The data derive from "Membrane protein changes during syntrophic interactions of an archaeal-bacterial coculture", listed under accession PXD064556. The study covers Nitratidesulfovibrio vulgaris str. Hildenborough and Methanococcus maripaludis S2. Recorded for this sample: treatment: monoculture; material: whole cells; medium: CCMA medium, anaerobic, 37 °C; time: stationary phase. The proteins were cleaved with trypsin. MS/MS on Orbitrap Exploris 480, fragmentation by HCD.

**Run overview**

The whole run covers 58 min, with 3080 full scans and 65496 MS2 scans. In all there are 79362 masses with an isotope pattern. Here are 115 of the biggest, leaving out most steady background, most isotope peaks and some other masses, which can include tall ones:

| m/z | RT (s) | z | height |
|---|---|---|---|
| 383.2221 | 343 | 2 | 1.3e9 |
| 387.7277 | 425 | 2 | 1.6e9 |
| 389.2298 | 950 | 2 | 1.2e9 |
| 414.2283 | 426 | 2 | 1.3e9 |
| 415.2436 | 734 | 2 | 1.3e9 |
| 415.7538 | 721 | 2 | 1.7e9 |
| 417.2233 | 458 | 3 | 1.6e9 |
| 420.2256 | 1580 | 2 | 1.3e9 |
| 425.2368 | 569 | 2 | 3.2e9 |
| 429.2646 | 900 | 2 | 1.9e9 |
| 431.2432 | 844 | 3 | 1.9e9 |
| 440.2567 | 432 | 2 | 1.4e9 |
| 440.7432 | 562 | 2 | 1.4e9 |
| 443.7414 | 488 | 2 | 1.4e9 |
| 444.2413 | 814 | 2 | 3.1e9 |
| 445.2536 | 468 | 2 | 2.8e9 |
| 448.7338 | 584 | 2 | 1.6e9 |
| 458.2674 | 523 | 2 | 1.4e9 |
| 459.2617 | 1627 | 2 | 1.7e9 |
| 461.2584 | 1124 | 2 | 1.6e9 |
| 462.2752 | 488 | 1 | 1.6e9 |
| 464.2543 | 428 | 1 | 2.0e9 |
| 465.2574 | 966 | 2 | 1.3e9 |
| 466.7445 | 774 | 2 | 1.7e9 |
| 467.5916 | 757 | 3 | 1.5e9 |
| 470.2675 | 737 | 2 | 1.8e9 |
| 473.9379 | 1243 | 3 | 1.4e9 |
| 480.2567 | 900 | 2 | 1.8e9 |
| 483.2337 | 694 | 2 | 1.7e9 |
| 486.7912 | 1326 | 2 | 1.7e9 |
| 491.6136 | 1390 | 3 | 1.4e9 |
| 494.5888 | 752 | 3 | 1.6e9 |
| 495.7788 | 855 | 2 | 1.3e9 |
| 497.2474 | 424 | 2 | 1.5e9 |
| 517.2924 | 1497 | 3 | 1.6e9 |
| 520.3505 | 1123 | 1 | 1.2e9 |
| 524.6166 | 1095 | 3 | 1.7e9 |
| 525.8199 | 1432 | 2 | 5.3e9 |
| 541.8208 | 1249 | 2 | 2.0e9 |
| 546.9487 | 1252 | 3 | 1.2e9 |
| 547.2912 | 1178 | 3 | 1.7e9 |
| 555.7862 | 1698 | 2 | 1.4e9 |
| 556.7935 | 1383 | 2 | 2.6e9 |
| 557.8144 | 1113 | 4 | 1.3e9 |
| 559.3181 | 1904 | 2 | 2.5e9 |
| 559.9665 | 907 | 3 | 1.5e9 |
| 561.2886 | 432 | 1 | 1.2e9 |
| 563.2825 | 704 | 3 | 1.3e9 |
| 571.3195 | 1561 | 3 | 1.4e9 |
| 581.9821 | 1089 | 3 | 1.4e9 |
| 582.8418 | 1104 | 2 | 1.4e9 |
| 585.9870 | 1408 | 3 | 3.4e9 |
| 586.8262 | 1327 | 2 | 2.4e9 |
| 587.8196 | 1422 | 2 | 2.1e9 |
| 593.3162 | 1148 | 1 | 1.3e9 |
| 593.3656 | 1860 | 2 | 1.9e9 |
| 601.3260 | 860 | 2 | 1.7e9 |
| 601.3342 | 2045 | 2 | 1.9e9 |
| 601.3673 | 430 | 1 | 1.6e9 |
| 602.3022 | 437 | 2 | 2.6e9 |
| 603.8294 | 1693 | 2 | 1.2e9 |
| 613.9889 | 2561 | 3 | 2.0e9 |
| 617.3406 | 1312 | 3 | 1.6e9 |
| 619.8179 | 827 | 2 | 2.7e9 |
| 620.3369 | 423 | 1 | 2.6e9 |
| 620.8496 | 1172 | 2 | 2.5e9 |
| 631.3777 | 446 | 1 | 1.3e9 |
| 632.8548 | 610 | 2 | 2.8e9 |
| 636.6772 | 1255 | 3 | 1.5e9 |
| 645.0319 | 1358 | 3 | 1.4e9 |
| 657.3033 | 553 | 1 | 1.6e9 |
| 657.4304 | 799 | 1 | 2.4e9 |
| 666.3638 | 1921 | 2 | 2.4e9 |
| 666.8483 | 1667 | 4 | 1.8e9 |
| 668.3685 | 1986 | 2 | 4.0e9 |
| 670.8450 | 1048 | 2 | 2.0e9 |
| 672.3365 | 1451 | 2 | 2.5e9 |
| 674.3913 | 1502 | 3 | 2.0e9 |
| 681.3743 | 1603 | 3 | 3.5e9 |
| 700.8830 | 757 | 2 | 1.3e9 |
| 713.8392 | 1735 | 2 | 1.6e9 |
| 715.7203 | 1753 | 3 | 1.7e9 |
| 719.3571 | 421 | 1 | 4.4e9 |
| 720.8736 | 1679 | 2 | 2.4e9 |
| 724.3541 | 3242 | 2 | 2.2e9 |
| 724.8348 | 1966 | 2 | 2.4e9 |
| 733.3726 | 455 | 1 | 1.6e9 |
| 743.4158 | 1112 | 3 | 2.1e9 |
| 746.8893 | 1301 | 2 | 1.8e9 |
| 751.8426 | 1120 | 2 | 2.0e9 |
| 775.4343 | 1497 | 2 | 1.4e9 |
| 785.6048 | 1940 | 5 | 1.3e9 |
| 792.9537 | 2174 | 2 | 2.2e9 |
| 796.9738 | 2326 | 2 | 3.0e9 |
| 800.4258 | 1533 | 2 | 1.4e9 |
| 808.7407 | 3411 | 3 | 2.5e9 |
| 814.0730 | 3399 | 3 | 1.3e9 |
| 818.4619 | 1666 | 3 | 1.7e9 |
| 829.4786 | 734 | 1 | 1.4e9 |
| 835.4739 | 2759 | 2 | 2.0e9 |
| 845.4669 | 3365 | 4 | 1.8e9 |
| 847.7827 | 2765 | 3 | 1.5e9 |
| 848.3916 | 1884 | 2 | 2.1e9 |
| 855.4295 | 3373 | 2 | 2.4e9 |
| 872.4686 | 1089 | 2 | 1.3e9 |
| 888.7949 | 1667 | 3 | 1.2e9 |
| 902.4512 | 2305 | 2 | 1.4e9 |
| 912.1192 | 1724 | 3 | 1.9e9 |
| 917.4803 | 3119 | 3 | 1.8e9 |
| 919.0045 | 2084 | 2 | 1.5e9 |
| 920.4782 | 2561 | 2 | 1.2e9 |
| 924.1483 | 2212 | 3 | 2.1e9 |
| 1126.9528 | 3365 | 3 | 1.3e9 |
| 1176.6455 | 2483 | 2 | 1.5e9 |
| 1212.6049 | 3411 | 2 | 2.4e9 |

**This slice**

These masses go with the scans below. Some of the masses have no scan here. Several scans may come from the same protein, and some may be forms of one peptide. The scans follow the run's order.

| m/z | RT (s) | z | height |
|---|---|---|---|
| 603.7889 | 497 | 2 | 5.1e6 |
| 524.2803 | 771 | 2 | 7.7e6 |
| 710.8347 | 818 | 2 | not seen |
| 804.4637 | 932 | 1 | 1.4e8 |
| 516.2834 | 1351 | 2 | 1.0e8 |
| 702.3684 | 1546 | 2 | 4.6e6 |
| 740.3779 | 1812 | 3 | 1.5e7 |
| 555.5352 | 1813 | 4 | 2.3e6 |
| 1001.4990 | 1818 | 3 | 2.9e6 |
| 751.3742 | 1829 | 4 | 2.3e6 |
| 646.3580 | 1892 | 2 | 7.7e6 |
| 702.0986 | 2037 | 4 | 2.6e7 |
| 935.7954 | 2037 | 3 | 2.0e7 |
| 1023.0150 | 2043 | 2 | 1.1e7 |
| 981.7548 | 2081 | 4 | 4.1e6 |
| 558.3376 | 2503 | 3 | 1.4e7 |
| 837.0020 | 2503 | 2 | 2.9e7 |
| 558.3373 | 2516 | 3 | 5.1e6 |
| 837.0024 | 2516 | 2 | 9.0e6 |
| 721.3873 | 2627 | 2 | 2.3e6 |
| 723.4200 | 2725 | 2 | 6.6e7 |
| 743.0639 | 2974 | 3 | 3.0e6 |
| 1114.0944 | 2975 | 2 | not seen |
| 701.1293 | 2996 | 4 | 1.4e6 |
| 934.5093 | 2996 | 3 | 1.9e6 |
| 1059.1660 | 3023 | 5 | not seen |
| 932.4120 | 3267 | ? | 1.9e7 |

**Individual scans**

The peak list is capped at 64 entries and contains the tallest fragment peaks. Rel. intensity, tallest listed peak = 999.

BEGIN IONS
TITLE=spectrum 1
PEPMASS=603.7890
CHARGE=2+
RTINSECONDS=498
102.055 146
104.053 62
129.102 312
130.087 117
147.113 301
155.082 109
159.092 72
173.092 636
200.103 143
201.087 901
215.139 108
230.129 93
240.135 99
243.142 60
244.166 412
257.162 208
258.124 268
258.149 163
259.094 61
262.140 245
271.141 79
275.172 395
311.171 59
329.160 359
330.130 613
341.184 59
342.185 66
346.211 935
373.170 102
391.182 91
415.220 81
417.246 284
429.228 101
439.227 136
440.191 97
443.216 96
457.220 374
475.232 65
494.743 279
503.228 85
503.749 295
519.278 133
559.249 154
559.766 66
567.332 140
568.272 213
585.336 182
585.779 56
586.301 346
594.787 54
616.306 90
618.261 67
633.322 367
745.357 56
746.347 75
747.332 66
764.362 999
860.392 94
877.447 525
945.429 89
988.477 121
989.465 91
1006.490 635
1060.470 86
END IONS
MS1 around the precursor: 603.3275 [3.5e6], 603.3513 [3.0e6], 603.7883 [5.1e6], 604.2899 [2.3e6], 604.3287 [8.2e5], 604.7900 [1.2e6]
Putative peptide: AEEIMNKEDK [0.99]
Assigned peaks:
* 147.113 = y(1)
* 262.140 = y(2)
* 391.182 = y(3)
* 519.278 = y(4)
* 633.322 = y(5)
* 764.362 = y(6)
* 877.447 = y(7)
* 439.227 = y(7) 2+
* 1006.490 = y(8)
* 503.749 = y(8) 2+
* 568.272 = y(9) 2+
* 201.087 = b(2)
* 330.130 = b(3)
* 443.216 = b(4)
* 945.429 = b(8)
* 1060.470 = b(9)
* 129.102 = y(1)-H2O
* 130.087 = y(1)-NH3
* 373.170 = y(3)-H2O
* 746.347 = y(6)-H2O
* 747.332 = y(6)-NH3
* 988.477 = y(8)-H2O
* 989.465 = y(8)-NH3
* 494.743 = y(8)-H2O 2+
* 173.092 = a(2)
* 415.220 = a(4)
* 594.787 = p-H2O 2+
* 259.094 = int EE
* 503.228 = int MNKE
* 102.055 = E immonium
* 104.053 = M immonium

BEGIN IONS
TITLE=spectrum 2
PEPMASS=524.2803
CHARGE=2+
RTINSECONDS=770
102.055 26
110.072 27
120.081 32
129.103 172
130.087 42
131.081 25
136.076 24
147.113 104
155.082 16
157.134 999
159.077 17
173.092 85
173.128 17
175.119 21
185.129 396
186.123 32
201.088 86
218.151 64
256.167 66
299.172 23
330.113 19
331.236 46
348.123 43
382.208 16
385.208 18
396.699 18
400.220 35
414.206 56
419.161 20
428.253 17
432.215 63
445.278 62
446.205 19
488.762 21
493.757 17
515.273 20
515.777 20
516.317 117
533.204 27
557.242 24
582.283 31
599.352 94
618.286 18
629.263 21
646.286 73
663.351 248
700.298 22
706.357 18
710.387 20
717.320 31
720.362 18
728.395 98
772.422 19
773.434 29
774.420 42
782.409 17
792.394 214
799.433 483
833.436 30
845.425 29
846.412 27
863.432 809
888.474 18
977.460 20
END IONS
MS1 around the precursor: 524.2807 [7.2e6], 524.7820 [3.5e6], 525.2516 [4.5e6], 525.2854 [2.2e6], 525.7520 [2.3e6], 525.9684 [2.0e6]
Putative peptide: AIAEM(ox)ANLAK [0.50]; else AIAEM(ox)ANIAK [0.50]
I/L variants: identical fragment masses.
Assigned peaks (first sequence):
* 147.113 = y(1)
* 218.151 = y(2)
* 331.236 = y(3)
* 445.278 = y(4)
* 516.317 = y(5)
* 663.351 = y(6)
* 792.394 = y(7)
* 396.699 = y(7) 2+
* 863.432 = y(8)
* 432.215 = y(8) 2+
* 488.762 = y(9) 2+
* 185.129 = b(2)
* 256.167 = b(3)
* 385.208 = b(4)
* 717.320 = b(7)
* 129.103 = y(1)-H2O
* 130.087 = y(1)-NH3
* 428.253 = y(4)-NH3
* 599.352 = y(6)-CH4SO
* 728.395 = y(7)-CH4SO
* 799.433 = y(8)-CH4SO
* 845.425 = y(8)-H2O
* 846.412 = y(8)-NH3
* 400.220 = y(8)-CH4SO 2+
* 700.298 = b(7)-NH3
* 157.134 = a(2)
* 515.273 = p-H2O 2+
* 173.092 = int AE-CO
* 201.088 = int AE
* 299.172 = int ANL
* 330.113 = int AEM(ox)-H2O
* 348.123 = int AEM(ox)
* 419.161 = int AEM(ox)A
* 446.205 = int M(ox)ANL
* 102.055 = E immonium
* 515.777 = p-H2O 2+ isotope

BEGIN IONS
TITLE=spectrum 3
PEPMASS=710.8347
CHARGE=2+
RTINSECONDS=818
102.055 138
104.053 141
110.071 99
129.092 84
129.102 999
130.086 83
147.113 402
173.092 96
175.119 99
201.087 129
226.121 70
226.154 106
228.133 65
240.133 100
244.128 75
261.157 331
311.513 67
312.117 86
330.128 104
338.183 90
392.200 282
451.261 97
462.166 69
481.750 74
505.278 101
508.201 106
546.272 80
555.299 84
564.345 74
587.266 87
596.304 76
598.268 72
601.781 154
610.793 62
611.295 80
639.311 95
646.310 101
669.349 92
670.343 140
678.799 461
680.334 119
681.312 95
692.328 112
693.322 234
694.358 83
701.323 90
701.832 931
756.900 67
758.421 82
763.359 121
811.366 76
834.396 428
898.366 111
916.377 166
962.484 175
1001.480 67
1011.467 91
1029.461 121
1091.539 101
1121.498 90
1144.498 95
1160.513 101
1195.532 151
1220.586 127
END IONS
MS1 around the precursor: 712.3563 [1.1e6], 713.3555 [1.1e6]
Putative peptide: EAEEKAEEIMNK [0.99]
Assigned peaks:
* 147.113 = y(1)
* 261.157 = y(2)
* 392.200 = y(3)
* 505.278 = y(4)
* 763.359 = y(6)
* 834.396 = y(7)
* 962.484 = y(8)
* 481.750 = y(8) 2+
* 1091.539 = y(9)
* 546.272 = y(9) 2+
* 1220.586 = y(10)
* 610.793 = y(10) 2+
* 646.310 = y(11) 2+
* 201.087 = b(2)
* 330.128 = b(3)
* 587.266 = b(5)
* 916.377 = b(8)
* 1029.461 = b(9)
* 1160.513 = b(10)
* 129.102 = y(1)-H2O
* 130.086 = y(1)-NH3
* 244.128 = y(2)-NH3
* 601.781 = y(10)-H2O 2+
* 312.117 = b(3)-H2O
* 898.366 = b(8)-H2O
* 1011.467 = b(9)-H2O
* 102.055 = a(1)
* 173.092 = a(2)
* 1001.480 = a(9)
* 701.832 = p-H2O 2+
* 104.053 = M immonium
* 611.295 = y(10) 2+ isotope

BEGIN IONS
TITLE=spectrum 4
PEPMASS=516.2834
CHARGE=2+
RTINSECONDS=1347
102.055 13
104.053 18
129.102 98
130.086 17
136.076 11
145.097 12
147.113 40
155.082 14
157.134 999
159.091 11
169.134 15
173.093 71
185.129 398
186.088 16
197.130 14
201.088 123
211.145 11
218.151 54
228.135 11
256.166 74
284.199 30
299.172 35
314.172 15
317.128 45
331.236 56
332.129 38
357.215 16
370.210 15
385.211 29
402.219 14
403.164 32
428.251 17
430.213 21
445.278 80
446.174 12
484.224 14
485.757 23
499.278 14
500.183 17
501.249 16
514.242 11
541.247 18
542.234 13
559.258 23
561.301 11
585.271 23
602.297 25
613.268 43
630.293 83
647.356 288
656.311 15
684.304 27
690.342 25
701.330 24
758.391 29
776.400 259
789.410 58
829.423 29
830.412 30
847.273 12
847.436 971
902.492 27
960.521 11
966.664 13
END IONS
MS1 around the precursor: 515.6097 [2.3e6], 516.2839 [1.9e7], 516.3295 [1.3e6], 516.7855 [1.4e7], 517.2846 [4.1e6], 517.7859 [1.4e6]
Putative peptide: AIAEMANLAK [0.50]; else AIAEMANIAK [0.50]
I/L variants: identical fragment masses.
Assigned peaks (first sequence):
* 147.113 = y(1)
* 218.151 = y(2)
* 331.236 = y(3)
* 445.278 = y(4)
* 647.356 = y(6)
* 776.400 = y(7)
* 847.436 = y(8)
* 960.521 = y(9)
* 185.129 = b(2)
* 256.166 = b(3)
* 385.211 = b(4)
* 701.330 = b(7)
* 129.102 = y(1)-H2O
* 130.086 = y(1)-NH3
* 428.251 = y(4)-NH3
* 758.391 = y(7)-H2O
* 829.423 = y(8)-H2O
* 830.412 = y(8)-NH3
* 684.304 = b(7)-NH3
* 157.134 = a(2)
* 357.215 = a(4)
* 173.093 = int AE-CO
* 186.088 = int AN
* 201.088 = int AE
* 228.135 = int NL
* 299.172 = int ANL
* 314.172 = int IAE
* 317.128 = int MAN
* 332.129 = int AEM
* 370.210 = int ANLA
* 403.164 = int AEMA
* 430.213 = int MANL
* 446.174 = int EMAN
* 102.055 = E immonium
* 104.053 = M immonium

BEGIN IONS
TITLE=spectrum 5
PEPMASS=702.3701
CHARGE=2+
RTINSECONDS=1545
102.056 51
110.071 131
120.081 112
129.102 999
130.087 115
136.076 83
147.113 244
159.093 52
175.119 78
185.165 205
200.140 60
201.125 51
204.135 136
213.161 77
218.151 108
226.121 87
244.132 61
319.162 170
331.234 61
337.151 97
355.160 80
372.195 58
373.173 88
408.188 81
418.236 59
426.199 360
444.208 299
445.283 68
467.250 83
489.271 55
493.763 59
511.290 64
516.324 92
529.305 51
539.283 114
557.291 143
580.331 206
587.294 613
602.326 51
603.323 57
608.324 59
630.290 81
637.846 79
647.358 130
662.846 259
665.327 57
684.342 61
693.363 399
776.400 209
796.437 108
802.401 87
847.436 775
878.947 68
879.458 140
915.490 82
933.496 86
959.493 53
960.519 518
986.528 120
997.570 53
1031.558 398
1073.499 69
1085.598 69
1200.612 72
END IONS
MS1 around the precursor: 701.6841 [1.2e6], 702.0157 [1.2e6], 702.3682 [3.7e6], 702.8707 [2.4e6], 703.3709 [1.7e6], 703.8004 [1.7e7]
Putative peptide: EDKAIAEMANLAK [0.99]
Assigned peaks:
* 147.113 = y(1)
* 218.151 = y(2)
* 331.234 = y(3)
* 445.283 = y(4)
* 647.358 = y(6)
* 776.400 = y(7)
* 847.436 = y(8)
* 960.519 = y(9)
* 1031.558 = y(10)
* 580.331 = y(11) 2+
* 637.846 = y(12) 2+
* 373.173 = b(3)
* 444.208 = b(4)
* 557.291 = b(5)
* 1073.499 = b(10)
* 129.102 = y(1)-H2O
* 130.087 = y(1)-NH3
* 200.140 = y(2)-H2O
* 201.125 = y(2)-NH3
* 355.160 = b(3)-H2O
* 426.199 = b(4)-H2O
* 539.283 = b(5)-H2O
* 102.056 = a(1)
* 693.363 = p-H2O 2+
* 244.132 = int DK

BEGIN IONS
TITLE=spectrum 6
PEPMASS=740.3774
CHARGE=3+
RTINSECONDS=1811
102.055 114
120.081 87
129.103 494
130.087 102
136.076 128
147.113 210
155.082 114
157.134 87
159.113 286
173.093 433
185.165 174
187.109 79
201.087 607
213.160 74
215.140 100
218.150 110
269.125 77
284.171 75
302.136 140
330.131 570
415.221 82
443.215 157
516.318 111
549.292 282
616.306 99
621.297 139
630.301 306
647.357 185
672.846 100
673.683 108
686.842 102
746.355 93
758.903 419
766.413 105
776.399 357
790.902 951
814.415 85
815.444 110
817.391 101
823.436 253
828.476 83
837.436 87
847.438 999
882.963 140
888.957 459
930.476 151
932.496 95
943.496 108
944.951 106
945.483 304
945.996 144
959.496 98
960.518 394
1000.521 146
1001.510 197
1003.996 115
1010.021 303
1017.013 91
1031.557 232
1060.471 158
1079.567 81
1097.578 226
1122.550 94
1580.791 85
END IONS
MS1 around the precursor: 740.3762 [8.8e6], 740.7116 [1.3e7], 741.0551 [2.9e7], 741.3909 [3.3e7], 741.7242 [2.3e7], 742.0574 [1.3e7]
Compared with scan 5, the neutral mass is about 815.38 Da heavier. The peaks in common include scan 5's y(1), y(2), y(6), y(7), y(8), y(9) and y(10).
Putative peptide: AEEIMNKEDKAIAEMANLAK [0.99]
Assigned peaks:
* 147.113 = y(1)
* 218.150 = y(2)
* 516.318 = y(5)
* 647.357 = y(6)
* 776.399 = y(7)
* 847.438 = y(8)
* 960.518 = y(9)
* 1031.557 = y(10)
* 766.413 = y(14) 2+
* 823.436 = y(15) 2+
* 888.957 = y(16) 2+
* 1010.021 = y(18) 2+
* 673.683 = y(18) 3+
* 201.087 = b(2)
* 330.131 = b(3)
* 443.215 = b(4)
* 1060.471 = b(9)
* 630.301 = b(11) 2+
* 686.842 = b(12) 2+
* 944.951 = b(17) 2+
* 129.103 = y(1)-H2O
* 130.087 = y(1)-NH3
* 415.221 = y(8)-H2O 2+
* 943.496 = y(9)-NH3
* 1001.510 = y(18)-NH3 2+
* 621.297 = b(11)-H2O 2+
* 173.093 = a(2)
* 302.136 = a(3)
* 102.055 = E immonium

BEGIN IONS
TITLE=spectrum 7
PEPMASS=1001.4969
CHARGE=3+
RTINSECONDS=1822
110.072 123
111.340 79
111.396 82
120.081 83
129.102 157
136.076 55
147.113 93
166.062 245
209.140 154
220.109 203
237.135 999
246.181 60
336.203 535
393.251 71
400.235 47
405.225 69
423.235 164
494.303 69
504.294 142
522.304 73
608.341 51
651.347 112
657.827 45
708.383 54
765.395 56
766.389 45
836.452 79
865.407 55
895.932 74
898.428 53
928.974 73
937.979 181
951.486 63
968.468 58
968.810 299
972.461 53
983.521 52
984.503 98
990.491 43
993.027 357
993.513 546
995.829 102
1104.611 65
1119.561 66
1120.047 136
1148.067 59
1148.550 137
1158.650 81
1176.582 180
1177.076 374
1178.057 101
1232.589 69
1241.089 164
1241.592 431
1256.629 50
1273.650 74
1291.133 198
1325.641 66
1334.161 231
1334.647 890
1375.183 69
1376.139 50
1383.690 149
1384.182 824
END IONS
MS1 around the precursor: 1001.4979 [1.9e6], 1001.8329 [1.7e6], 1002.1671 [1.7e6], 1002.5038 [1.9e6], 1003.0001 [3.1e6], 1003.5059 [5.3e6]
Putative peptide: VHVSVEGGPMTLGRFPNGTDDEVNTFVK [0.99]
Assigned peaks:
* 147.113 = y(1)
* 246.181 = y(2)
* 393.251 = y(3)
* 494.303 = y(4)
* 608.341 = y(5)
* 836.452 = y(7)
* 951.486 = y(8)
* 898.428 = y(16) 2+
* 1119.561 = y(20) 2+
* 1148.067 = y(21) 2+
* 1176.582 = y(22) 2+
* 1241.089 = y(23) 2+
* 1334.161 = y(25) 2+
* 1383.690 = y(26) 2+
* 968.468 = y(27) 3+
* 237.135 = b(2)
* 336.203 = b(3)
* 423.235 = b(4)
* 522.304 = b(5)
* 651.347 = b(6)
* 765.395 = b(8)
* 1148.550 = b(22) 2+
* 129.102 = y(1)-H2O
* 1232.589 = y(23)-NH3 2+
* 1325.641 = y(25)-NH3 2+
* 1375.183 = y(26)-NH3 2+
* 405.225 = b(4)-H2O
* 504.294 = b(5)-H2O
* 209.140 = a(2)
* 995.829 = p-NH3 3+
* 110.072 = H immonium
* 120.081 = F immonium
* 1177.076 = y(22) 2+ isotope
* 1241.592 = y(23) 2+ isotope

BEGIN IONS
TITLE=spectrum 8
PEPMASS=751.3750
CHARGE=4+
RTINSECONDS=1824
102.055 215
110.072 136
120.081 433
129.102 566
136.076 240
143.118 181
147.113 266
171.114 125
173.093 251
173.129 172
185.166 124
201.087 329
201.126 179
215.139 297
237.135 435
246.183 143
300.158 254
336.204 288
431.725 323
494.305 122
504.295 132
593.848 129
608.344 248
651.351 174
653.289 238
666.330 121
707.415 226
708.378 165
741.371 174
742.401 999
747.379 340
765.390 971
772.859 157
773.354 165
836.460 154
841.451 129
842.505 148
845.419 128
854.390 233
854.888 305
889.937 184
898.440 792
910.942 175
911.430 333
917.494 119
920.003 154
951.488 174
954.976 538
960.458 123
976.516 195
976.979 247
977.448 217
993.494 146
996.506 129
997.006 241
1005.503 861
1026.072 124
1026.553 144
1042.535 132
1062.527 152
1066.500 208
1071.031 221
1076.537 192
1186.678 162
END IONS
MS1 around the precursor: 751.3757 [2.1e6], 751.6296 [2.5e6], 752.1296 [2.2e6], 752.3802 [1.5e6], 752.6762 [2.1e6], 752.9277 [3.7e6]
The same neutral mass as scan 7, at another charge and at about the same time. The peaks in common include that scan's b(8), y(1), y(2), y(4), y(5), y(7), y(8) and y(16) 2+.
Putative peptide: VHVSVEGGPMTLGRFPNGTDDEVNTFVK [0.99]
Assigned peaks:
* 147.113 = y(1)
* 246.183 = y(2)
* 494.305 = y(4)
* 608.344 = y(5)
* 707.415 = y(6)
* 836.460 = y(7)
* 951.488 = y(8)
* 1066.500 = y(9)
* 898.440 = y(16) 2+
* 954.976 = y(17) 2+
* 1005.503 = y(18) 2+
* 1071.031 = y(19) 2+
* 237.135 = b(2)
* 336.204 = b(3)
* 651.351 = b(6)
* 708.378 = b(7)
* 765.390 = b(8)
* 431.725 = b(9) 2+
* 993.494 = b(10)
* 889.937 = b(17) 2+
* 129.102 = y(1)-H2O
* 996.506 = y(18)-H2O 2+
* 997.006 = y(18)-NH3 2+
* 1062.527 = y(19)-NH3 2+
* 504.295 = b(5)-H2O
* 747.379 = b(8)-H2O
* 1076.537 = b(11)-H2O
* 960.458 = b(19)-NH3 2+
* 143.118 = int LG-CO
* 171.114 = int LG
* 215.139 = int TL
* 102.055 = E immonium
* 110.072 = H immonium
* 120.081 = F immonium

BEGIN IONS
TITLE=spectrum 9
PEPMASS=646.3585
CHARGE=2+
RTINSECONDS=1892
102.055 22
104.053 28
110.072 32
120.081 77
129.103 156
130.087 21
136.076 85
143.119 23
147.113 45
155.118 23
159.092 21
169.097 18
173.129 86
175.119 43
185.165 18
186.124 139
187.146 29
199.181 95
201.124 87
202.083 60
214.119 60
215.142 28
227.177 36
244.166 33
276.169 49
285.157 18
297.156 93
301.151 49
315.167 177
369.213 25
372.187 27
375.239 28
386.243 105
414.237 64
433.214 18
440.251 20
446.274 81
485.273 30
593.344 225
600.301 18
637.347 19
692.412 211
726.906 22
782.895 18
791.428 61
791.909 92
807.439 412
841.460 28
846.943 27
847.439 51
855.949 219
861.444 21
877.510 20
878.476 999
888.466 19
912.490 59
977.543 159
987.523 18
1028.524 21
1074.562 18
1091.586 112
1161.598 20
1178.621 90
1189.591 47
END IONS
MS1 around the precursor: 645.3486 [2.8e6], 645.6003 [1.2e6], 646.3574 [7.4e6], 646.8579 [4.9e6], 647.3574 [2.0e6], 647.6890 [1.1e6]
Putative peptide: LSNVADVFAVTR [0.99]
Assigned peaks:
* 175.119 = y(1)
* 276.169 = y(2)
* 375.239 = y(3)
* 446.274 = y(4)
* 593.344 = y(5)
* 692.412 = y(6)
* 807.439 = y(7)
* 878.476 = y(8)
* 977.543 = y(9)
* 1091.586 = y(10)
* 1178.621 = y(11)
* 201.124 = b(2)
* 315.167 = b(3)
* 414.237 = b(4)
* 485.273 = b(5)
* 600.301 = b(6)
* 861.444 = y(8)-NH3
* 1074.562 = y(10)-NH3
* 1161.598 = y(11)-NH3
* 297.156 = b(3)-H2O
* 173.129 = a(2)
* 386.243 = a(4)
* 637.347 = p-H2O 2+
* 186.124 = int NV-CO
* 202.083 = int SN
* 214.119 = int NV
* 285.157 = int NVA
* 301.151 = int SNV
* 372.187 = int SNVA
* 120.081 = F immonium

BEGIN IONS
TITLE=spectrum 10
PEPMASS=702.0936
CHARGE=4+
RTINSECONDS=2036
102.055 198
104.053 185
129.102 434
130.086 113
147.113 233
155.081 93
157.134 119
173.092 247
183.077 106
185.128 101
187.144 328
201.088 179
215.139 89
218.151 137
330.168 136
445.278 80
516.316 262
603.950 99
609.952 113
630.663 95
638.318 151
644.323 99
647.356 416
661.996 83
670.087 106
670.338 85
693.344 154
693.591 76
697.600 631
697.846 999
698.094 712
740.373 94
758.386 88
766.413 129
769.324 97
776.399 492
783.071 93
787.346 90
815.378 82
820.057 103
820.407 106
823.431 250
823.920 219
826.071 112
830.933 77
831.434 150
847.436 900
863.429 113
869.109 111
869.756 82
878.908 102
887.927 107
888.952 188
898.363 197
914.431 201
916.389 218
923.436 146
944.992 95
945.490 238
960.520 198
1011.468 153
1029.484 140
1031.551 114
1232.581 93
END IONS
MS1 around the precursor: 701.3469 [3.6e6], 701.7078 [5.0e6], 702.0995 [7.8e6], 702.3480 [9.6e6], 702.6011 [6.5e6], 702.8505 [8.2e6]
Against scan 6, the neutral mass is about 586.23 Da heavier. Recurring here: that scan's y(6), y(7), y(8), y(9), y(10), y(14) 2+, y(15) 2+ and y(16) 2+. Shifted by that mass, divided by the ion's charge: that scan's b(11) 2+ to 923.436 (b(16) 2+ here), y(18) 3+ to 869.109 (y(23) 3+ here).
Putative peptide: EAEEKAEEIMNKEDKAIAEMANLAK [0.90]
Assigned peaks:
* 147.113 = y(1)
* 218.151 = y(2)
* 445.278 = y(4)
* 516.316 = y(5)
* 647.356 = y(6)
* 776.399 = y(7)
* 847.436 = y(8)
* 960.520 = y(9)
* 1031.551 = y(10)
* 766.413 = y(14) 2+
* 823.431 = y(15) 2+
* 888.952 = y(16) 2+
* 945.490 = y(17) 2+
* 630.663 = y(17) 3+
* 740.373 = y(20) 3+
* 783.071 = y(21) 3+
* 869.109 = y(23) 3+
* 201.088 = b(2)
* 787.346 = b(7)
* 916.389 = b(8)
* 1029.484 = b(9)
* 887.927 = b(15) 2+
* 923.436 = b(16) 2+
* 863.429 = b(23) 3+
* 129.102 = y(1)-H2O
* 130.086 = y(1)-NH3
* 758.386 = y(7)-H2O
* 183.077 = b(2)-H2O
* 769.324 = b(7)-H2O
* 1011.468 = b(9)-H2O
* 878.908 = b(15)-H2O 2+
* 914.431 = b(16)-H2O 2+
* 102.055 = a(1)
* 173.092 = a(2)
* 697.600 = p-H2O 4+
* 697.846 = p-NH3 4+
* 157.134 = int AI-CO
* 185.128 = int AI
* 104.053 = M immonium
* 698.094 = p-NH3 4+ isotope

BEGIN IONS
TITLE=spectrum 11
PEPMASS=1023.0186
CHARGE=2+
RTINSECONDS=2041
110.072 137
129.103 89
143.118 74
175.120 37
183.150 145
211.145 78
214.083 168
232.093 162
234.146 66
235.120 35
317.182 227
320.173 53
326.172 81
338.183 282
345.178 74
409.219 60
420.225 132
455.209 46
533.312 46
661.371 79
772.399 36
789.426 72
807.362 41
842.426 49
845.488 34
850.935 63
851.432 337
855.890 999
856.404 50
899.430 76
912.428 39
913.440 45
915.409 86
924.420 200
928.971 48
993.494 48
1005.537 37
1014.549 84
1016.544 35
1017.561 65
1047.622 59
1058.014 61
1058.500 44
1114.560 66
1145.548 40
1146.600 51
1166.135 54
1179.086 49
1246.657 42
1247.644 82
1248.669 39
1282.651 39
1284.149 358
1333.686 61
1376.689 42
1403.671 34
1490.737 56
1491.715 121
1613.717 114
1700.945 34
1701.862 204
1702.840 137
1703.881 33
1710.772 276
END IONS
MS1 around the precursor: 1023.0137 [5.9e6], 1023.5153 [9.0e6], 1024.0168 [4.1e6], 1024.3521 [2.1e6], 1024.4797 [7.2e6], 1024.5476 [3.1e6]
Putative peptide: SSGIPIDETENIQGAIWSK [0.99]
Assigned peaks:
* 234.146 = y(2)
* 420.225 = y(3)
* 533.312 = y(4)
* 661.371 = y(6)
* 789.426 = y(7)
* 1016.544 = y(9)
* 1246.657 = y(11)
* 1490.737 = y(13)
* 850.935 = y(15) 2+
* 232.093 = b(3)
* 345.178 = b(4)
* 129.103 = y(1)-H2O
* 772.399 = y(7)-NH3
* 842.426 = y(15)-NH3 2+
* 214.083 = b(3)-H2O
* 317.182 = a(4)

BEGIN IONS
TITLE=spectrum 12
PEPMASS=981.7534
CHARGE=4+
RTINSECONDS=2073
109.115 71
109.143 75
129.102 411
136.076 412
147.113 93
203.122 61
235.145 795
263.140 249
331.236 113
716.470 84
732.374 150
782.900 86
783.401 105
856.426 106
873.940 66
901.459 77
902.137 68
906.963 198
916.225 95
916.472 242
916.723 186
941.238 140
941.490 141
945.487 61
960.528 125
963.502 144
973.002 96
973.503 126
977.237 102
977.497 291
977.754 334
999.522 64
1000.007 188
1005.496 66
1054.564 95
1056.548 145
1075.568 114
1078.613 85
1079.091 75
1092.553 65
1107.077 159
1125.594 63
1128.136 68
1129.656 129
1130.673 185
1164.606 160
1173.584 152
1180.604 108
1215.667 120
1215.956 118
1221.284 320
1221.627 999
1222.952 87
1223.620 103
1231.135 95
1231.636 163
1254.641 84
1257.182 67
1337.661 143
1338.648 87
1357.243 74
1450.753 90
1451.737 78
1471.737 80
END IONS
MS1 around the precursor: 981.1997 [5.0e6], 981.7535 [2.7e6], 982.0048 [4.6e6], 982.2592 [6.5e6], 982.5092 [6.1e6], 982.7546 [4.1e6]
Putative peptide: no confident match

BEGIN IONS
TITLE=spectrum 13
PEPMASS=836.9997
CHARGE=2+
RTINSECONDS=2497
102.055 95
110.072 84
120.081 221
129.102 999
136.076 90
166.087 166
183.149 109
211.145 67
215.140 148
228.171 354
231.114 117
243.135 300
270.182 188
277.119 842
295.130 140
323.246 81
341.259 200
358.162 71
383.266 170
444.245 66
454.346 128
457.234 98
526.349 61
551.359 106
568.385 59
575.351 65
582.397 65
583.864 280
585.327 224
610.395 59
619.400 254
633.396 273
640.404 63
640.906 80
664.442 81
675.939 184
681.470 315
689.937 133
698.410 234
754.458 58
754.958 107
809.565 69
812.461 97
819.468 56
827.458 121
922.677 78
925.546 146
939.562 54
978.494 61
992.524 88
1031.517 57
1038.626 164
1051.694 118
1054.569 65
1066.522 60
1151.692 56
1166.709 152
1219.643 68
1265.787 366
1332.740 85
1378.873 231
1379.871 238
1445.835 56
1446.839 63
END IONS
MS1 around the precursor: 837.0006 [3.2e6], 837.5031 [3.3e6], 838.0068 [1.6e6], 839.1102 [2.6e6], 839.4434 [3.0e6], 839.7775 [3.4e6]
Putative peptide: VKILNIKLEDVIEF [0.99]
Assigned peaks:
* 166.087 = y(1)
* 295.130 = y(2)
* 992.524 = y(8)
* 1219.643 = y(10)
* 1332.740 = y(11)
* 1445.835 = y(12)
* 228.171 = b(2)
* 341.259 = b(3)
* 454.346 = b(4)
* 568.385 = b(5)
* 681.470 = b(6)
* 809.565 = b(7)
* 1051.694 = b(9)
* 526.349 = b(9) 2+
* 1166.709 = b(10)
* 583.864 = b(10) 2+
* 1265.787 = b(11)
* 633.396 = b(11) 2+
* 1378.873 = b(12)
* 689.937 = b(12) 2+
* 754.458 = b(13) 2+
* 277.119 = y(2)-H2O
* 211.145 = b(2)-NH3
* 323.246 = b(3)-H2O
* 551.359 = b(5)-NH3
* 664.442 = b(6)-NH3
* 575.351 = b(10)-NH3 2+
* 215.140 = int LE-CO
* 243.135 = int LE
* 358.162 = int LED
* 457.234 = int LEDV
* 102.055 = E immonium
* 120.081 = F immonium
* 1379.871 = b(12) isotope
* 1446.839 = y(12) isotope

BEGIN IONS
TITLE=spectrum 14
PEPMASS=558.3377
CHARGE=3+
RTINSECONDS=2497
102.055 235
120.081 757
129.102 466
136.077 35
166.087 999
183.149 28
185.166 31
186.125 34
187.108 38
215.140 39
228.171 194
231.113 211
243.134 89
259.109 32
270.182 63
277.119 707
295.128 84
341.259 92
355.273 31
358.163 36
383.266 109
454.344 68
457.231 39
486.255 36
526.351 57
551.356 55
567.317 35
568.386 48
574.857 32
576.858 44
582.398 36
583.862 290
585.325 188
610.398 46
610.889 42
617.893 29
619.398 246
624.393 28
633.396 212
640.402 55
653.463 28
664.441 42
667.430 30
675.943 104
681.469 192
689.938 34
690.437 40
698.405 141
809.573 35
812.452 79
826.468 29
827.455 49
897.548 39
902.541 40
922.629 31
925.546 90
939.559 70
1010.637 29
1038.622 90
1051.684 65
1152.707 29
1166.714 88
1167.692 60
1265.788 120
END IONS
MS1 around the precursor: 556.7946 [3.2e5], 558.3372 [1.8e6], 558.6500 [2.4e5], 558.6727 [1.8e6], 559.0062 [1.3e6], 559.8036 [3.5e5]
The same neutral mass as scan 13, in a different charge state and at about the same time. The peaks in common include scan 13's b(9) 2+, b(10), b(10) 2+, b(11), b(11) 2+, b(12) 2+, y(1) and y(2).
Putative peptide: VKILNIKLEDVIEF [0.98]
Assigned peaks:
* 166.087 = y(1)
* 295.128 = y(2)
* 228.171 = b(2)
* 341.259 = b(3)
* 454.344 = b(4)
* 568.386 = b(5)
* 681.469 = b(6)
* 809.573 = b(7)
* 922.629 = b(8)
* 1051.684 = b(9)
* 526.351 = b(9) 2+
* 1166.714 = b(10)
* 583.862 = b(10) 2+
* 1265.788 = b(11)
* 633.396 = b(11) 2+
* 689.938 = b(12) 2+
* 277.119 = y(2)-H2O
* 551.356 = b(5)-NH3
* 664.441 = b(6)-NH3
* 574.857 = b(10)-H2O 2+
* 624.393 = b(11)-H2O 2+
* 215.140 = int LE-CO
* 243.134 = int LE
* 355.273 = int KIL
* 358.163 = int LED
* 457.231 = int LEDV
* 486.255 = int KLED
* 102.055 = E immonium
* 120.081 = F immonium
* 690.437 = b(12) 2+ isotope

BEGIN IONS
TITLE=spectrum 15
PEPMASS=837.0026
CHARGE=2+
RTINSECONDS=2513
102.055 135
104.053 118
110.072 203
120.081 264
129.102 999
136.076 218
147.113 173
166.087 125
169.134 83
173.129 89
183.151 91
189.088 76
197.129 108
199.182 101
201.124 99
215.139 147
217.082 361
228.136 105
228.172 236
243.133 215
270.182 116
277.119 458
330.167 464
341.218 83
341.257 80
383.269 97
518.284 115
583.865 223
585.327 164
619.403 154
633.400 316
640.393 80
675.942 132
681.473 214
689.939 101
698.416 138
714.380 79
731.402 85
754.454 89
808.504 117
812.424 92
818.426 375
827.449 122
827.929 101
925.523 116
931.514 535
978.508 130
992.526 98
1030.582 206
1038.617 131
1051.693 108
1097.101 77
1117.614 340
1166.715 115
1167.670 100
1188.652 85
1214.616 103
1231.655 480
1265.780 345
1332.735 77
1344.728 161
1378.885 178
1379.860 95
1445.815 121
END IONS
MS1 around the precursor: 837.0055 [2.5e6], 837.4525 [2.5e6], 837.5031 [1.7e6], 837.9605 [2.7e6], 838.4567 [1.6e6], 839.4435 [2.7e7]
The same neutral mass as scan 14, in a different charge state and at about the same time. Shared peaks include scan 14's b(6), b(9), b(10), b(10) 2+, b(11), b(11) 2+, b(12) 2+ and y(1).
Putative peptide: VKILNIKLEDVIEF [0.99]
Assigned peaks:
* 166.087 = y(1)
* 992.526 = y(8)
* 1332.735 = y(11)
* 1445.815 = y(12)
* 228.172 = b(2)
* 341.257 = b(3)
* 681.473 = b(6)
* 1051.693 = b(9)
* 1166.715 = b(10)
* 583.865 = b(10) 2+
* 1265.780 = b(11)
* 633.400 = b(11) 2+
* 1378.885 = b(12)
* 689.939 = b(12) 2+
* 754.454 = b(13) 2+
* 277.119 = y(2)-H2O
* 341.218 = int ILN
* 102.055 = E immonium
* 120.081 = F immonium
Probably mixed in: SELLNSVLSNVEEIK [z=2] - y(1) 147.113, b(2) 217.082, b(3) 330.167, y(4) 518.284, y(6) 731.402, y(7) 818.426, y(8) 931.514, y(9) 1030.582, y(10) 1117.614, y(11) 1231.655

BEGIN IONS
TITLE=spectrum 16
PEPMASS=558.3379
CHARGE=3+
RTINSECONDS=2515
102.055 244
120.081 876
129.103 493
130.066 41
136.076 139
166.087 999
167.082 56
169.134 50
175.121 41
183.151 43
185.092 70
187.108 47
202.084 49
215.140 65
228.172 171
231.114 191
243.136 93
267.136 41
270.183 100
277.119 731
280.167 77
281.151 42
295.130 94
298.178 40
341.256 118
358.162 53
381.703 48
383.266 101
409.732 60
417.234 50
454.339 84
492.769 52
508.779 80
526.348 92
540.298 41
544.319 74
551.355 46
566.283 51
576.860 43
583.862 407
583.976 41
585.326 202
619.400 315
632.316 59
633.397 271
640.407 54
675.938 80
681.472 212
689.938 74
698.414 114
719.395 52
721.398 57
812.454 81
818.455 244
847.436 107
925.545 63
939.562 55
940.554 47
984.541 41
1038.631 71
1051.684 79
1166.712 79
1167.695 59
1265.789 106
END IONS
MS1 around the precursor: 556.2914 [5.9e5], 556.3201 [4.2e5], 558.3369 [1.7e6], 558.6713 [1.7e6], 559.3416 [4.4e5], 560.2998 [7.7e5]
Same precursor as scan 14 and at about the same time. The peaks in common include that scan's b(9) 2+, b(10), b(10) 2+, b(11), b(11) 2+, b(12) 2+, y(1) and y(2).
Putative peptide: VKILNIKLEDVIEF [0.99]
Assigned peaks:
* 166.087 = y(1)
* 295.130 = y(2)
* 228.172 = b(2)
* 341.256 = b(3)
* 454.339 = b(4)
* 681.472 = b(6)
* 1051.684 = b(9)
* 526.348 = b(9) 2+
* 1166.712 = b(10)
* 583.862 = b(10) 2+
* 1265.789 = b(11)
* 633.397 = b(11) 2+
* 689.938 = b(12) 2+
* 277.119 = y(2)-H2O
* 551.355 = b(5)-NH3
* 215.140 = int LE-CO
* 243.136 = int LE
* 358.162 = int LED
* 102.055 = E immonium
* 120.081 = F immonium

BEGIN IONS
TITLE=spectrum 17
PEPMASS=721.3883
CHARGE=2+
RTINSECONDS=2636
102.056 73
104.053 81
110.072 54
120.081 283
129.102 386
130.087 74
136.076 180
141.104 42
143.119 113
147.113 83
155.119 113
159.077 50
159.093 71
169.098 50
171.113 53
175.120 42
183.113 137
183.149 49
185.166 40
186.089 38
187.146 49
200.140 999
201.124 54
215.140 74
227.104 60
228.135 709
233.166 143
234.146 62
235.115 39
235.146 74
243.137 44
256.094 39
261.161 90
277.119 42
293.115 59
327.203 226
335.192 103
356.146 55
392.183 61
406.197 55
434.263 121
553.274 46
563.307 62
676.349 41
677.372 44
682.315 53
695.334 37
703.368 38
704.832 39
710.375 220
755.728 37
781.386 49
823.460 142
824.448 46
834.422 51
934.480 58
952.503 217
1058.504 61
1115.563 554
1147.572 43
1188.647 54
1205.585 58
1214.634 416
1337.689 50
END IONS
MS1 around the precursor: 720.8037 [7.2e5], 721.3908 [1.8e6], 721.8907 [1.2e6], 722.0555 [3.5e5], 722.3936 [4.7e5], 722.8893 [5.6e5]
Putative peptide: NIVYEIFEVTSK [0.99]
Assigned peaks:
* 147.113 = y(1)
* 234.146 = y(2)
* 335.192 = y(3)
* 434.263 = y(4)
* 563.307 = y(5)
* 710.375 = y(6)
* 823.460 = y(7)
* 952.503 = y(8)
* 1115.563 = y(9)
* 1214.634 = y(10)
* 228.135 = b(2)
* 327.203 = b(3)
* 129.102 = y(1)-H2O
* 130.087 = y(1)-NH3
* 200.140 = a(2)
* 183.113 = int VT-H2O
* 201.124 = int VT
* 215.140 = int EI-CO
* 233.166 = int IF-CO
* 243.137 = int EI
* 261.161 = int IF
* 277.119 = int FE
* 293.115 = int YE
* 392.183 = int VYE
* 406.197 = int YEI
* 102.056 = E immonium
* 120.081 = F immonium
* 136.076 = Y immonium

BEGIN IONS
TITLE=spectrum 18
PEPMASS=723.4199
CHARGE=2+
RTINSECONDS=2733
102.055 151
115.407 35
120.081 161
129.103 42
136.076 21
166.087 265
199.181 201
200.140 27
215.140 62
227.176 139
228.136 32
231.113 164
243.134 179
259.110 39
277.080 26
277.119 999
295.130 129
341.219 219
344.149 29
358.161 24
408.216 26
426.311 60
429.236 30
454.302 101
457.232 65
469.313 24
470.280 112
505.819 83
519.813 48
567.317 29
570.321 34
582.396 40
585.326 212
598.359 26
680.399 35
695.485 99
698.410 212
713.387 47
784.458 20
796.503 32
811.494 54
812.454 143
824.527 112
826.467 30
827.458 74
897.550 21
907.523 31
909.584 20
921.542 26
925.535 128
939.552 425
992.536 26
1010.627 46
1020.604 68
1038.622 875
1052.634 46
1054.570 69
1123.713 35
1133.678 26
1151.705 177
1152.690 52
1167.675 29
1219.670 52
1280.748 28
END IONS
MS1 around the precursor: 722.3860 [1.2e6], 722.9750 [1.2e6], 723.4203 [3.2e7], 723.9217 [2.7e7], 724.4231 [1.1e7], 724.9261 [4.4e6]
Relative to scan 13, this peptide measures about 227.16 Da lighter. The peaks in common include scan 13's y(1), y(2), y(8) and y(10). Moved by the same mass: scan 13's b(5) to 341.219 (b(3) here), b(6) to 454.302 (b(4) here), b(7) to 582.396 (b(5) here), b(9) to 824.527 (b(7) here), b(10) to 939.552 (b(8) here).
Putative peptide: ILNIKLEDVIEF [0.99]
Assigned peaks:
* 166.087 = y(1)
* 295.130 = y(2)
* 408.216 = y(3)
* 992.536 = y(8)
* 1219.670 = y(10)
* 227.176 = b(2)
* 341.219 = b(3)
* 454.302 = b(4)
* 582.396 = b(5)
* 695.485 = b(6)
* 824.527 = b(7)
* 939.552 = b(8)
* 470.280 = b(8) 2+
* 1038.622 = b(9)
* 519.813 = b(9) 2+
* 1151.705 = b(10)
* 1280.748 = b(11)
* 277.119 = y(2)-H2O
* 921.542 = b(8)-H2O
* 1020.604 = b(9)-H2O
* 199.181 = a(2)
* 426.311 = a(4)
* 1010.627 = a(9)
* 1123.713 = a(10)
* 200.140 = int LN-CO
* 215.140 = int LE-CO
* 228.136 = int LN
* 243.134 = int LE
* 344.149 = int EDV
* 358.161 = int LED
* 457.232 = int LEDV
* 469.313 = int LNIK
* 102.055 = E immonium
* 120.081 = F immonium

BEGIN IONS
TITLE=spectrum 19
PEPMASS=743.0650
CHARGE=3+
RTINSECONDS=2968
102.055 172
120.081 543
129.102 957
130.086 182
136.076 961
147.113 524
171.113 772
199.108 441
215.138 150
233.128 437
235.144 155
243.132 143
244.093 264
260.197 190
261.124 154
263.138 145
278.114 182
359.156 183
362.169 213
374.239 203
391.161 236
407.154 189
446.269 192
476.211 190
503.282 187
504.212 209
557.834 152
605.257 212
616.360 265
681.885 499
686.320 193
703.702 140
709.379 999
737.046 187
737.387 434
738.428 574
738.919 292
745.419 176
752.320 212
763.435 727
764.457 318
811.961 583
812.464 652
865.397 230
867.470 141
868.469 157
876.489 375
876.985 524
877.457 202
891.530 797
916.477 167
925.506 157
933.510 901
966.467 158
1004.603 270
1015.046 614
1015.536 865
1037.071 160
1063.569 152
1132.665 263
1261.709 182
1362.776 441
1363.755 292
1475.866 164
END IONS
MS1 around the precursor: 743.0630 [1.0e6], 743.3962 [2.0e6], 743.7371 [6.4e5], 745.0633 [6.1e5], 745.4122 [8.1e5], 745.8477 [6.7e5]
Putative peptide: TPYNEFITEQIKFLENLK [0.99]
Assigned peaks:
* 147.113 = y(1)
* 260.197 = y(2)
* 374.239 = y(3)
* 503.282 = y(4)
* 616.360 = y(5)
* 763.435 = y(6)
* 891.530 = y(7)
* 446.269 = y(7) 2+
* 1004.603 = y(8)
* 1132.665 = y(9)
* 1261.709 = y(10)
* 1362.776 = y(11)
* 681.885 = y(11) 2+
* 1475.866 = y(12)
* 738.428 = y(12) 2+
* 811.961 = y(13) 2+
* 876.489 = y(14) 2+
* 933.510 = y(15) 2+
* 1015.046 = y(16) 2+
* 1063.569 = y(17) 2+
* 709.379 = y(17) 3+
* 199.108 = b(2)
* 362.169 = b(3)
* 476.211 = b(4)
* 605.257 = b(5)
* 752.320 = b(6)
* 865.397 = b(7)
* 966.467 = b(8)
* 129.102 = y(1)-H2O
* 130.086 = y(1)-NH3
* 745.419 = y(6)-H2O
* 557.834 = y(9)-H2O 2+
* 867.470 = y(14)-H2O 2+
* 171.113 = a(2)
* 737.046 = p-H2O 3+
* 737.387 = p-NH3 3+
* 215.138 = int IT
* 233.128 = int PY-CO
* 243.132 = int LE
* 244.093 = int NE
* 261.124 = int PY
* 278.114 = int YN
* 359.156 = int TEQ
* 391.161 = int NEF
* 407.154 = int YNE
* 504.212 = int PYNE
* 102.055 = E immonium
* 120.081 = F immonium
* 136.076 = Y immonium
* 812.464 = y(13) 2+ isotope
* 876.985 = y(14) 2+ isotope

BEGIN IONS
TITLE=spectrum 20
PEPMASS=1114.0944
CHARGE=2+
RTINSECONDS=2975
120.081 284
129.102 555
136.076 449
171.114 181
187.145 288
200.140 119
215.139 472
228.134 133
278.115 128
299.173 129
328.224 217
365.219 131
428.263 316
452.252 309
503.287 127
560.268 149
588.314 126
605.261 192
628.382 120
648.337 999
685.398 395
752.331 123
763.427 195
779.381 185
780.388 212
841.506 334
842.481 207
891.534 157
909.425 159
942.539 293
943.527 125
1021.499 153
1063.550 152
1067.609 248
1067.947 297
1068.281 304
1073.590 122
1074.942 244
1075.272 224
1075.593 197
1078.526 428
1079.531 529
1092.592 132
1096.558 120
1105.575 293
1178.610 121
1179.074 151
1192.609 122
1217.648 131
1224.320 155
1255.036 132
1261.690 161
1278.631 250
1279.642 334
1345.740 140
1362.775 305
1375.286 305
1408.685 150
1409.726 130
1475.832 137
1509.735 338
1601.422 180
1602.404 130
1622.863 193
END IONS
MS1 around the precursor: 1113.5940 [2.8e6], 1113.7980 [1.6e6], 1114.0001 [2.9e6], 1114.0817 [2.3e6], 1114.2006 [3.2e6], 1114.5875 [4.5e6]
The same neutral mass as scan 19, at another charge and at about the same time. Shared peaks include scan 19's b(5), b(6), y(4), y(6), y(7), y(10), y(11) and y(17) 2+.
Putative peptide: TPYNEFITEQIKFLENLK [0.90]
Assigned peaks:
* 503.287 = y(4)
* 763.427 = y(6)
* 891.534 = y(7)
* 1261.690 = y(10)
* 1362.775 = y(11)
* 1475.832 = y(12)
* 1063.550 = y(17) 2+
* 605.261 = b(5)
* 752.331 = b(6)
* 129.102 = y(1)-H2O
* 1345.740 = y(11)-NH3
* 171.114 = a(2)
* 1105.575 = p-NH3 2+
* 120.081 = F immonium
* 136.076 = Y immonium
Probably mixed in: TILYNLTESIGLEMPGEFAK [z=2] - b(2) 215.139, b(3) 328.224, y(3) 365.219, y(6) 648.337, y(7) 779.381, y(10) 1078.526

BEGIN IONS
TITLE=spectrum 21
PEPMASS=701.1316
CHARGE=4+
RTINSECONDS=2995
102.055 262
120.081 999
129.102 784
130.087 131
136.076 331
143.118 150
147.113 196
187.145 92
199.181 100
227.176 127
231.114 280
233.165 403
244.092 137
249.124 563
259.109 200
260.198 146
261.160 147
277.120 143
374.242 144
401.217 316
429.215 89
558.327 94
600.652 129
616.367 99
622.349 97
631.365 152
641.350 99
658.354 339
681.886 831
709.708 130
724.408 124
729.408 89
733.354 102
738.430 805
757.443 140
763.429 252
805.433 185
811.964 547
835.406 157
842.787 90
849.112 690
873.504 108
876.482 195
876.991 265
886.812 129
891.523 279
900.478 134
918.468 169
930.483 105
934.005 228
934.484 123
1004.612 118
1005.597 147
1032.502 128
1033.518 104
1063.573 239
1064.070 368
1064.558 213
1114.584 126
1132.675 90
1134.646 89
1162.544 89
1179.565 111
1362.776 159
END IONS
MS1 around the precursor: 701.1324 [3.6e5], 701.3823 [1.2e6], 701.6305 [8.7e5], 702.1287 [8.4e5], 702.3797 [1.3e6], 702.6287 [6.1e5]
Compared with scan 20, this peptide measures about 574.32 Da heavier. Recurring here: scan 20's y(6), y(7), y(11) and y(17) 2+. Shifted by that mass: that scan's b(5) to 1179.565 (b(10) here).
Putative peptide: EFGIKTPYNEFITEQIKFLENLK [0.90]
Assigned peaks:
* 147.113 = y(1)
* 260.198 = y(2)
* 374.242 = y(3)
* 616.367 = y(5)
* 763.429 = y(6)
* 891.523 = y(7)
* 1004.612 = y(8)
* 1132.675 = y(9)
* 631.365 = y(10) 2+
* 1362.776 = y(11)
* 681.886 = y(11) 2+
* 738.430 = y(12) 2+
* 811.964 = y(13) 2+
* 876.482 = y(14) 2+
* 1063.573 = y(17) 2+
* 277.120 = b(2)
* 1179.565 = b(10)
* 835.406 = b(14) 2+
* 129.102 = y(1)-H2O
* 130.087 = y(1)-NH3
* 873.504 = y(7)-H2O
* 558.327 = y(9)-NH3 2+
* 622.349 = y(10)-H2O 2+
* 729.408 = y(12)-H2O 2+
* 259.109 = b(2)-H2O
* 429.215 = b(4)-H2O
* 658.354 = b(6)-H2O
* 918.468 = b(8)-H2O
* 1032.502 = b(9)-H2O
* 1033.518 = b(9)-NH3
* 1162.544 = b(10)-NH3
* 102.055 = a(1)
* 249.124 = a(2)
* 233.165 = int FI-CO
* 244.092 = int NE
* 261.160 = int FI
* 120.081 = F immonium
* 136.076 = Y immonium
* 876.991 = y(14) 2+ isotope
* 1064.070 = y(17) 2+ isotope

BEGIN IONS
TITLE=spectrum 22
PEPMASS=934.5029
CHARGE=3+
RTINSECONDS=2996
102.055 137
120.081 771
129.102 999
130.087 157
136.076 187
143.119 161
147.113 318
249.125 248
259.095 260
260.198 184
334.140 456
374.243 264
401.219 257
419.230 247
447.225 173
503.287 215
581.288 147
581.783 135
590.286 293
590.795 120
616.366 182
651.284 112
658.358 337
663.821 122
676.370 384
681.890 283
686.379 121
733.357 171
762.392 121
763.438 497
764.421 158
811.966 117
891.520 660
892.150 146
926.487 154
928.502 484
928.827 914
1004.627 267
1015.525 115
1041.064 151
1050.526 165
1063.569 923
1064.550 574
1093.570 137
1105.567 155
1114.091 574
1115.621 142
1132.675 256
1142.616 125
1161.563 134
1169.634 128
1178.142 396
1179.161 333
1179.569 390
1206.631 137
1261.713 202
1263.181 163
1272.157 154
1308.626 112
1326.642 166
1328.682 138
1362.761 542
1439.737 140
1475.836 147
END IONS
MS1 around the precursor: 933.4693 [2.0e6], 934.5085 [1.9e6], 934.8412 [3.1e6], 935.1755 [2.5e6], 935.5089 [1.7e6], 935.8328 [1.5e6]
The same neutral mass as scan 21, in a different charge state and at about the same time. Recurring here: that scan's y(6), y(7), y(8), y(9), y(11), y(11) 2+, y(13) 2+ and y(17) 2+.
Putative peptide: EFGIKTPYNEFITEQIKFLENLK [0.99]
Assigned peaks:
* 147.113 = y(1)
* 260.198 = y(2)
* 374.243 = y(3)
* 503.287 = y(4)
* 616.366 = y(5)
* 763.438 = y(6)
* 891.520 = y(7)
* 1004.627 = y(8)
* 1132.675 = y(9)
* 1261.713 = y(10)
* 1362.761 = y(11)
* 681.890 = y(11) 2+
* 1475.836 = y(12)
* 811.966 = y(13) 2+
* 1063.569 = y(17) 2+
* 1114.091 = y(18) 2+
* 1178.142 = y(19) 2+
* 1263.181 = y(21) 2+
* 334.140 = b(3)
* 447.225 = b(4)
* 676.370 = b(6)
* 1050.526 = b(9)
* 1179.569 = b(10)
* 590.286 = b(10) 2+
* 1326.642 = b(11)
* 663.821 = b(11) 2+
* 1439.737 = b(12)
* 1093.570 = b(18) 2+
* 129.102 = y(1)-H2O
* 130.087 = y(1)-NH3
* 1105.567 = y(18)-NH3 2+
* 1169.634 = y(19)-NH3 2+
* 658.358 = b(6)-H2O
* 1161.563 = b(10)-H2O
* 581.288 = b(10)-H2O 2+
* 581.783 = b(10)-NH3 2+
* 1308.626 = b(11)-H2O
* 102.055 = a(1)
* 249.125 = a(2)
* 419.230 = a(4)
* 928.502 = p-H2O 3+
* 928.827 = p-NH3 3+
* 651.284 = int PYNEF
* 120.081 = F immonium
* 136.076 = Y immonium

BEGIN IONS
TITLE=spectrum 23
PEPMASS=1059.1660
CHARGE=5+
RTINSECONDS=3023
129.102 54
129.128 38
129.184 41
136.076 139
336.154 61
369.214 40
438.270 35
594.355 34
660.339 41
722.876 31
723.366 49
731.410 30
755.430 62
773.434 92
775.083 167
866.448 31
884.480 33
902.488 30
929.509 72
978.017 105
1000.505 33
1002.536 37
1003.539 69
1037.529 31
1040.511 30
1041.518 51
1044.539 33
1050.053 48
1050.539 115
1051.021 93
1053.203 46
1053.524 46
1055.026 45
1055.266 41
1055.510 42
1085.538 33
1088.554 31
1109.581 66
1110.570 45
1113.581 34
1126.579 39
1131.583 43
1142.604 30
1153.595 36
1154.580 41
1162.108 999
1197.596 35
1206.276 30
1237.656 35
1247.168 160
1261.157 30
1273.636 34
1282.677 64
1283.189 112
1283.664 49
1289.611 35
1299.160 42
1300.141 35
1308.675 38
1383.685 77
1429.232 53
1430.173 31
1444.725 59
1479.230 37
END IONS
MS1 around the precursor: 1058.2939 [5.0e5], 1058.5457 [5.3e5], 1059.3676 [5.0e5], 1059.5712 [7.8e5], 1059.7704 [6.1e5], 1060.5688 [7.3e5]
Putative peptide: not identified

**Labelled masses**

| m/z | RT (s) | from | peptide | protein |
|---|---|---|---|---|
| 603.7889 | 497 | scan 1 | AEEIMNKEDK | atpH |
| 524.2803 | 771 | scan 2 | AIAEM(ox)ANLAK (I or L uncertain) | atpH |
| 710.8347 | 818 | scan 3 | EAEEKAEEIMNK | atpH |
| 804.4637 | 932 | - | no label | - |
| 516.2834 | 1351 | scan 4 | AIAEMANLAK (I or L uncertain) | atpH |
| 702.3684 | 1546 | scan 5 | EDKAIAEMANLAK | atpH |
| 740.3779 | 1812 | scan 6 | AEEIMNKEDKAIAEMANLAK | atpH |
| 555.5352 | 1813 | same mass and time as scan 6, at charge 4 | AEEIMNKEDKAIAEMANLAK | atpH |
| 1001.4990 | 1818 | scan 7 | VHVSVEGGPMTLGRFPNGTDDEVNTFVK | 2-dehydropantoate 2-reductase (Q6LZF7) |
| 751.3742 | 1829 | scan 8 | VHVSVEGGPMTLGRFPNGTDDEVNTFVK | 2-dehydropantoate 2-reductase (Q6LZF7) |
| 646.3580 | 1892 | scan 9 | LSNVADVFAVTR | 2-dehydropantoate 2-reductase (Q6LZF7) |
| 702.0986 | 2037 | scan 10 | EAEEKAEEIMNKEDKAIAEMANLAK | atpH |
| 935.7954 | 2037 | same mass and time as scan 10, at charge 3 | EAEEKAEEIMNKEDKAIAEMANLAK | atpH |
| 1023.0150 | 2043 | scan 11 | SSGIPIDETENIQGAIWSK | 2-dehydropantoate 2-reductase (Q6LZF7) |
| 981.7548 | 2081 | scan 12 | no label | - |
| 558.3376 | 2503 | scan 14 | VKILNIKLEDVIEF | atpH |
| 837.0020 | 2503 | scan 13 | VKILNIKLEDVIEF | atpH |
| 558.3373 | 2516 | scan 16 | VKILNIKLEDVIEF | atpH |
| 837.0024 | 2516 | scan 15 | VKILNIKLEDVIEF | atpH |
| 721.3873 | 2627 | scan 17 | NIVYEIFEVTSK | 2-dehydropantoate 2-reductase (Q6LZF7) |
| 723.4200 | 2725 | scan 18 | ILNIKLEDVIEF | atpH |
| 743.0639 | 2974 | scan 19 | TPYNEFITEQIKFLENLK | 2-dehydropantoate 2-reductase (Q6LZF7) |
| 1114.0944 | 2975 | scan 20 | TPYNEFITEQIKFLENLK | 2-dehydropantoate 2-reductase (Q6LZF7) |
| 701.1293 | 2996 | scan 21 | EFGIKTPYNEFITEQIKFLENLK | 2-dehydropantoate 2-reductase (Q6LZF7) |
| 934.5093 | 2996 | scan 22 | EFGIKTPYNEFITEQIKFLENLK | 2-dehydropantoate 2-reductase (Q6LZF7) |
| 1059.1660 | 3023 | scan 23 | no label | - |
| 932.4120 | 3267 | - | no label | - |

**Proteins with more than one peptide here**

- Scans 1, 2, 3, 4, 5, 6, 10, 13, 14, 15, 16 and 18: 8 peptides of A1A0 ATPase, subunit H (atpH, Q6LYF3). These scans cover residues 64-102 of its 102 residues.
- Scans 7, 8, 9, 11, 17, 19, 20, 21 and 22: 6 peptides of 2-dehydropantoate 2-reductase (MMP0672, Q6LZF7). These scans cover residues 19-30, 131-158, 162-180, 212-223 and 280-302 of its 306 residues.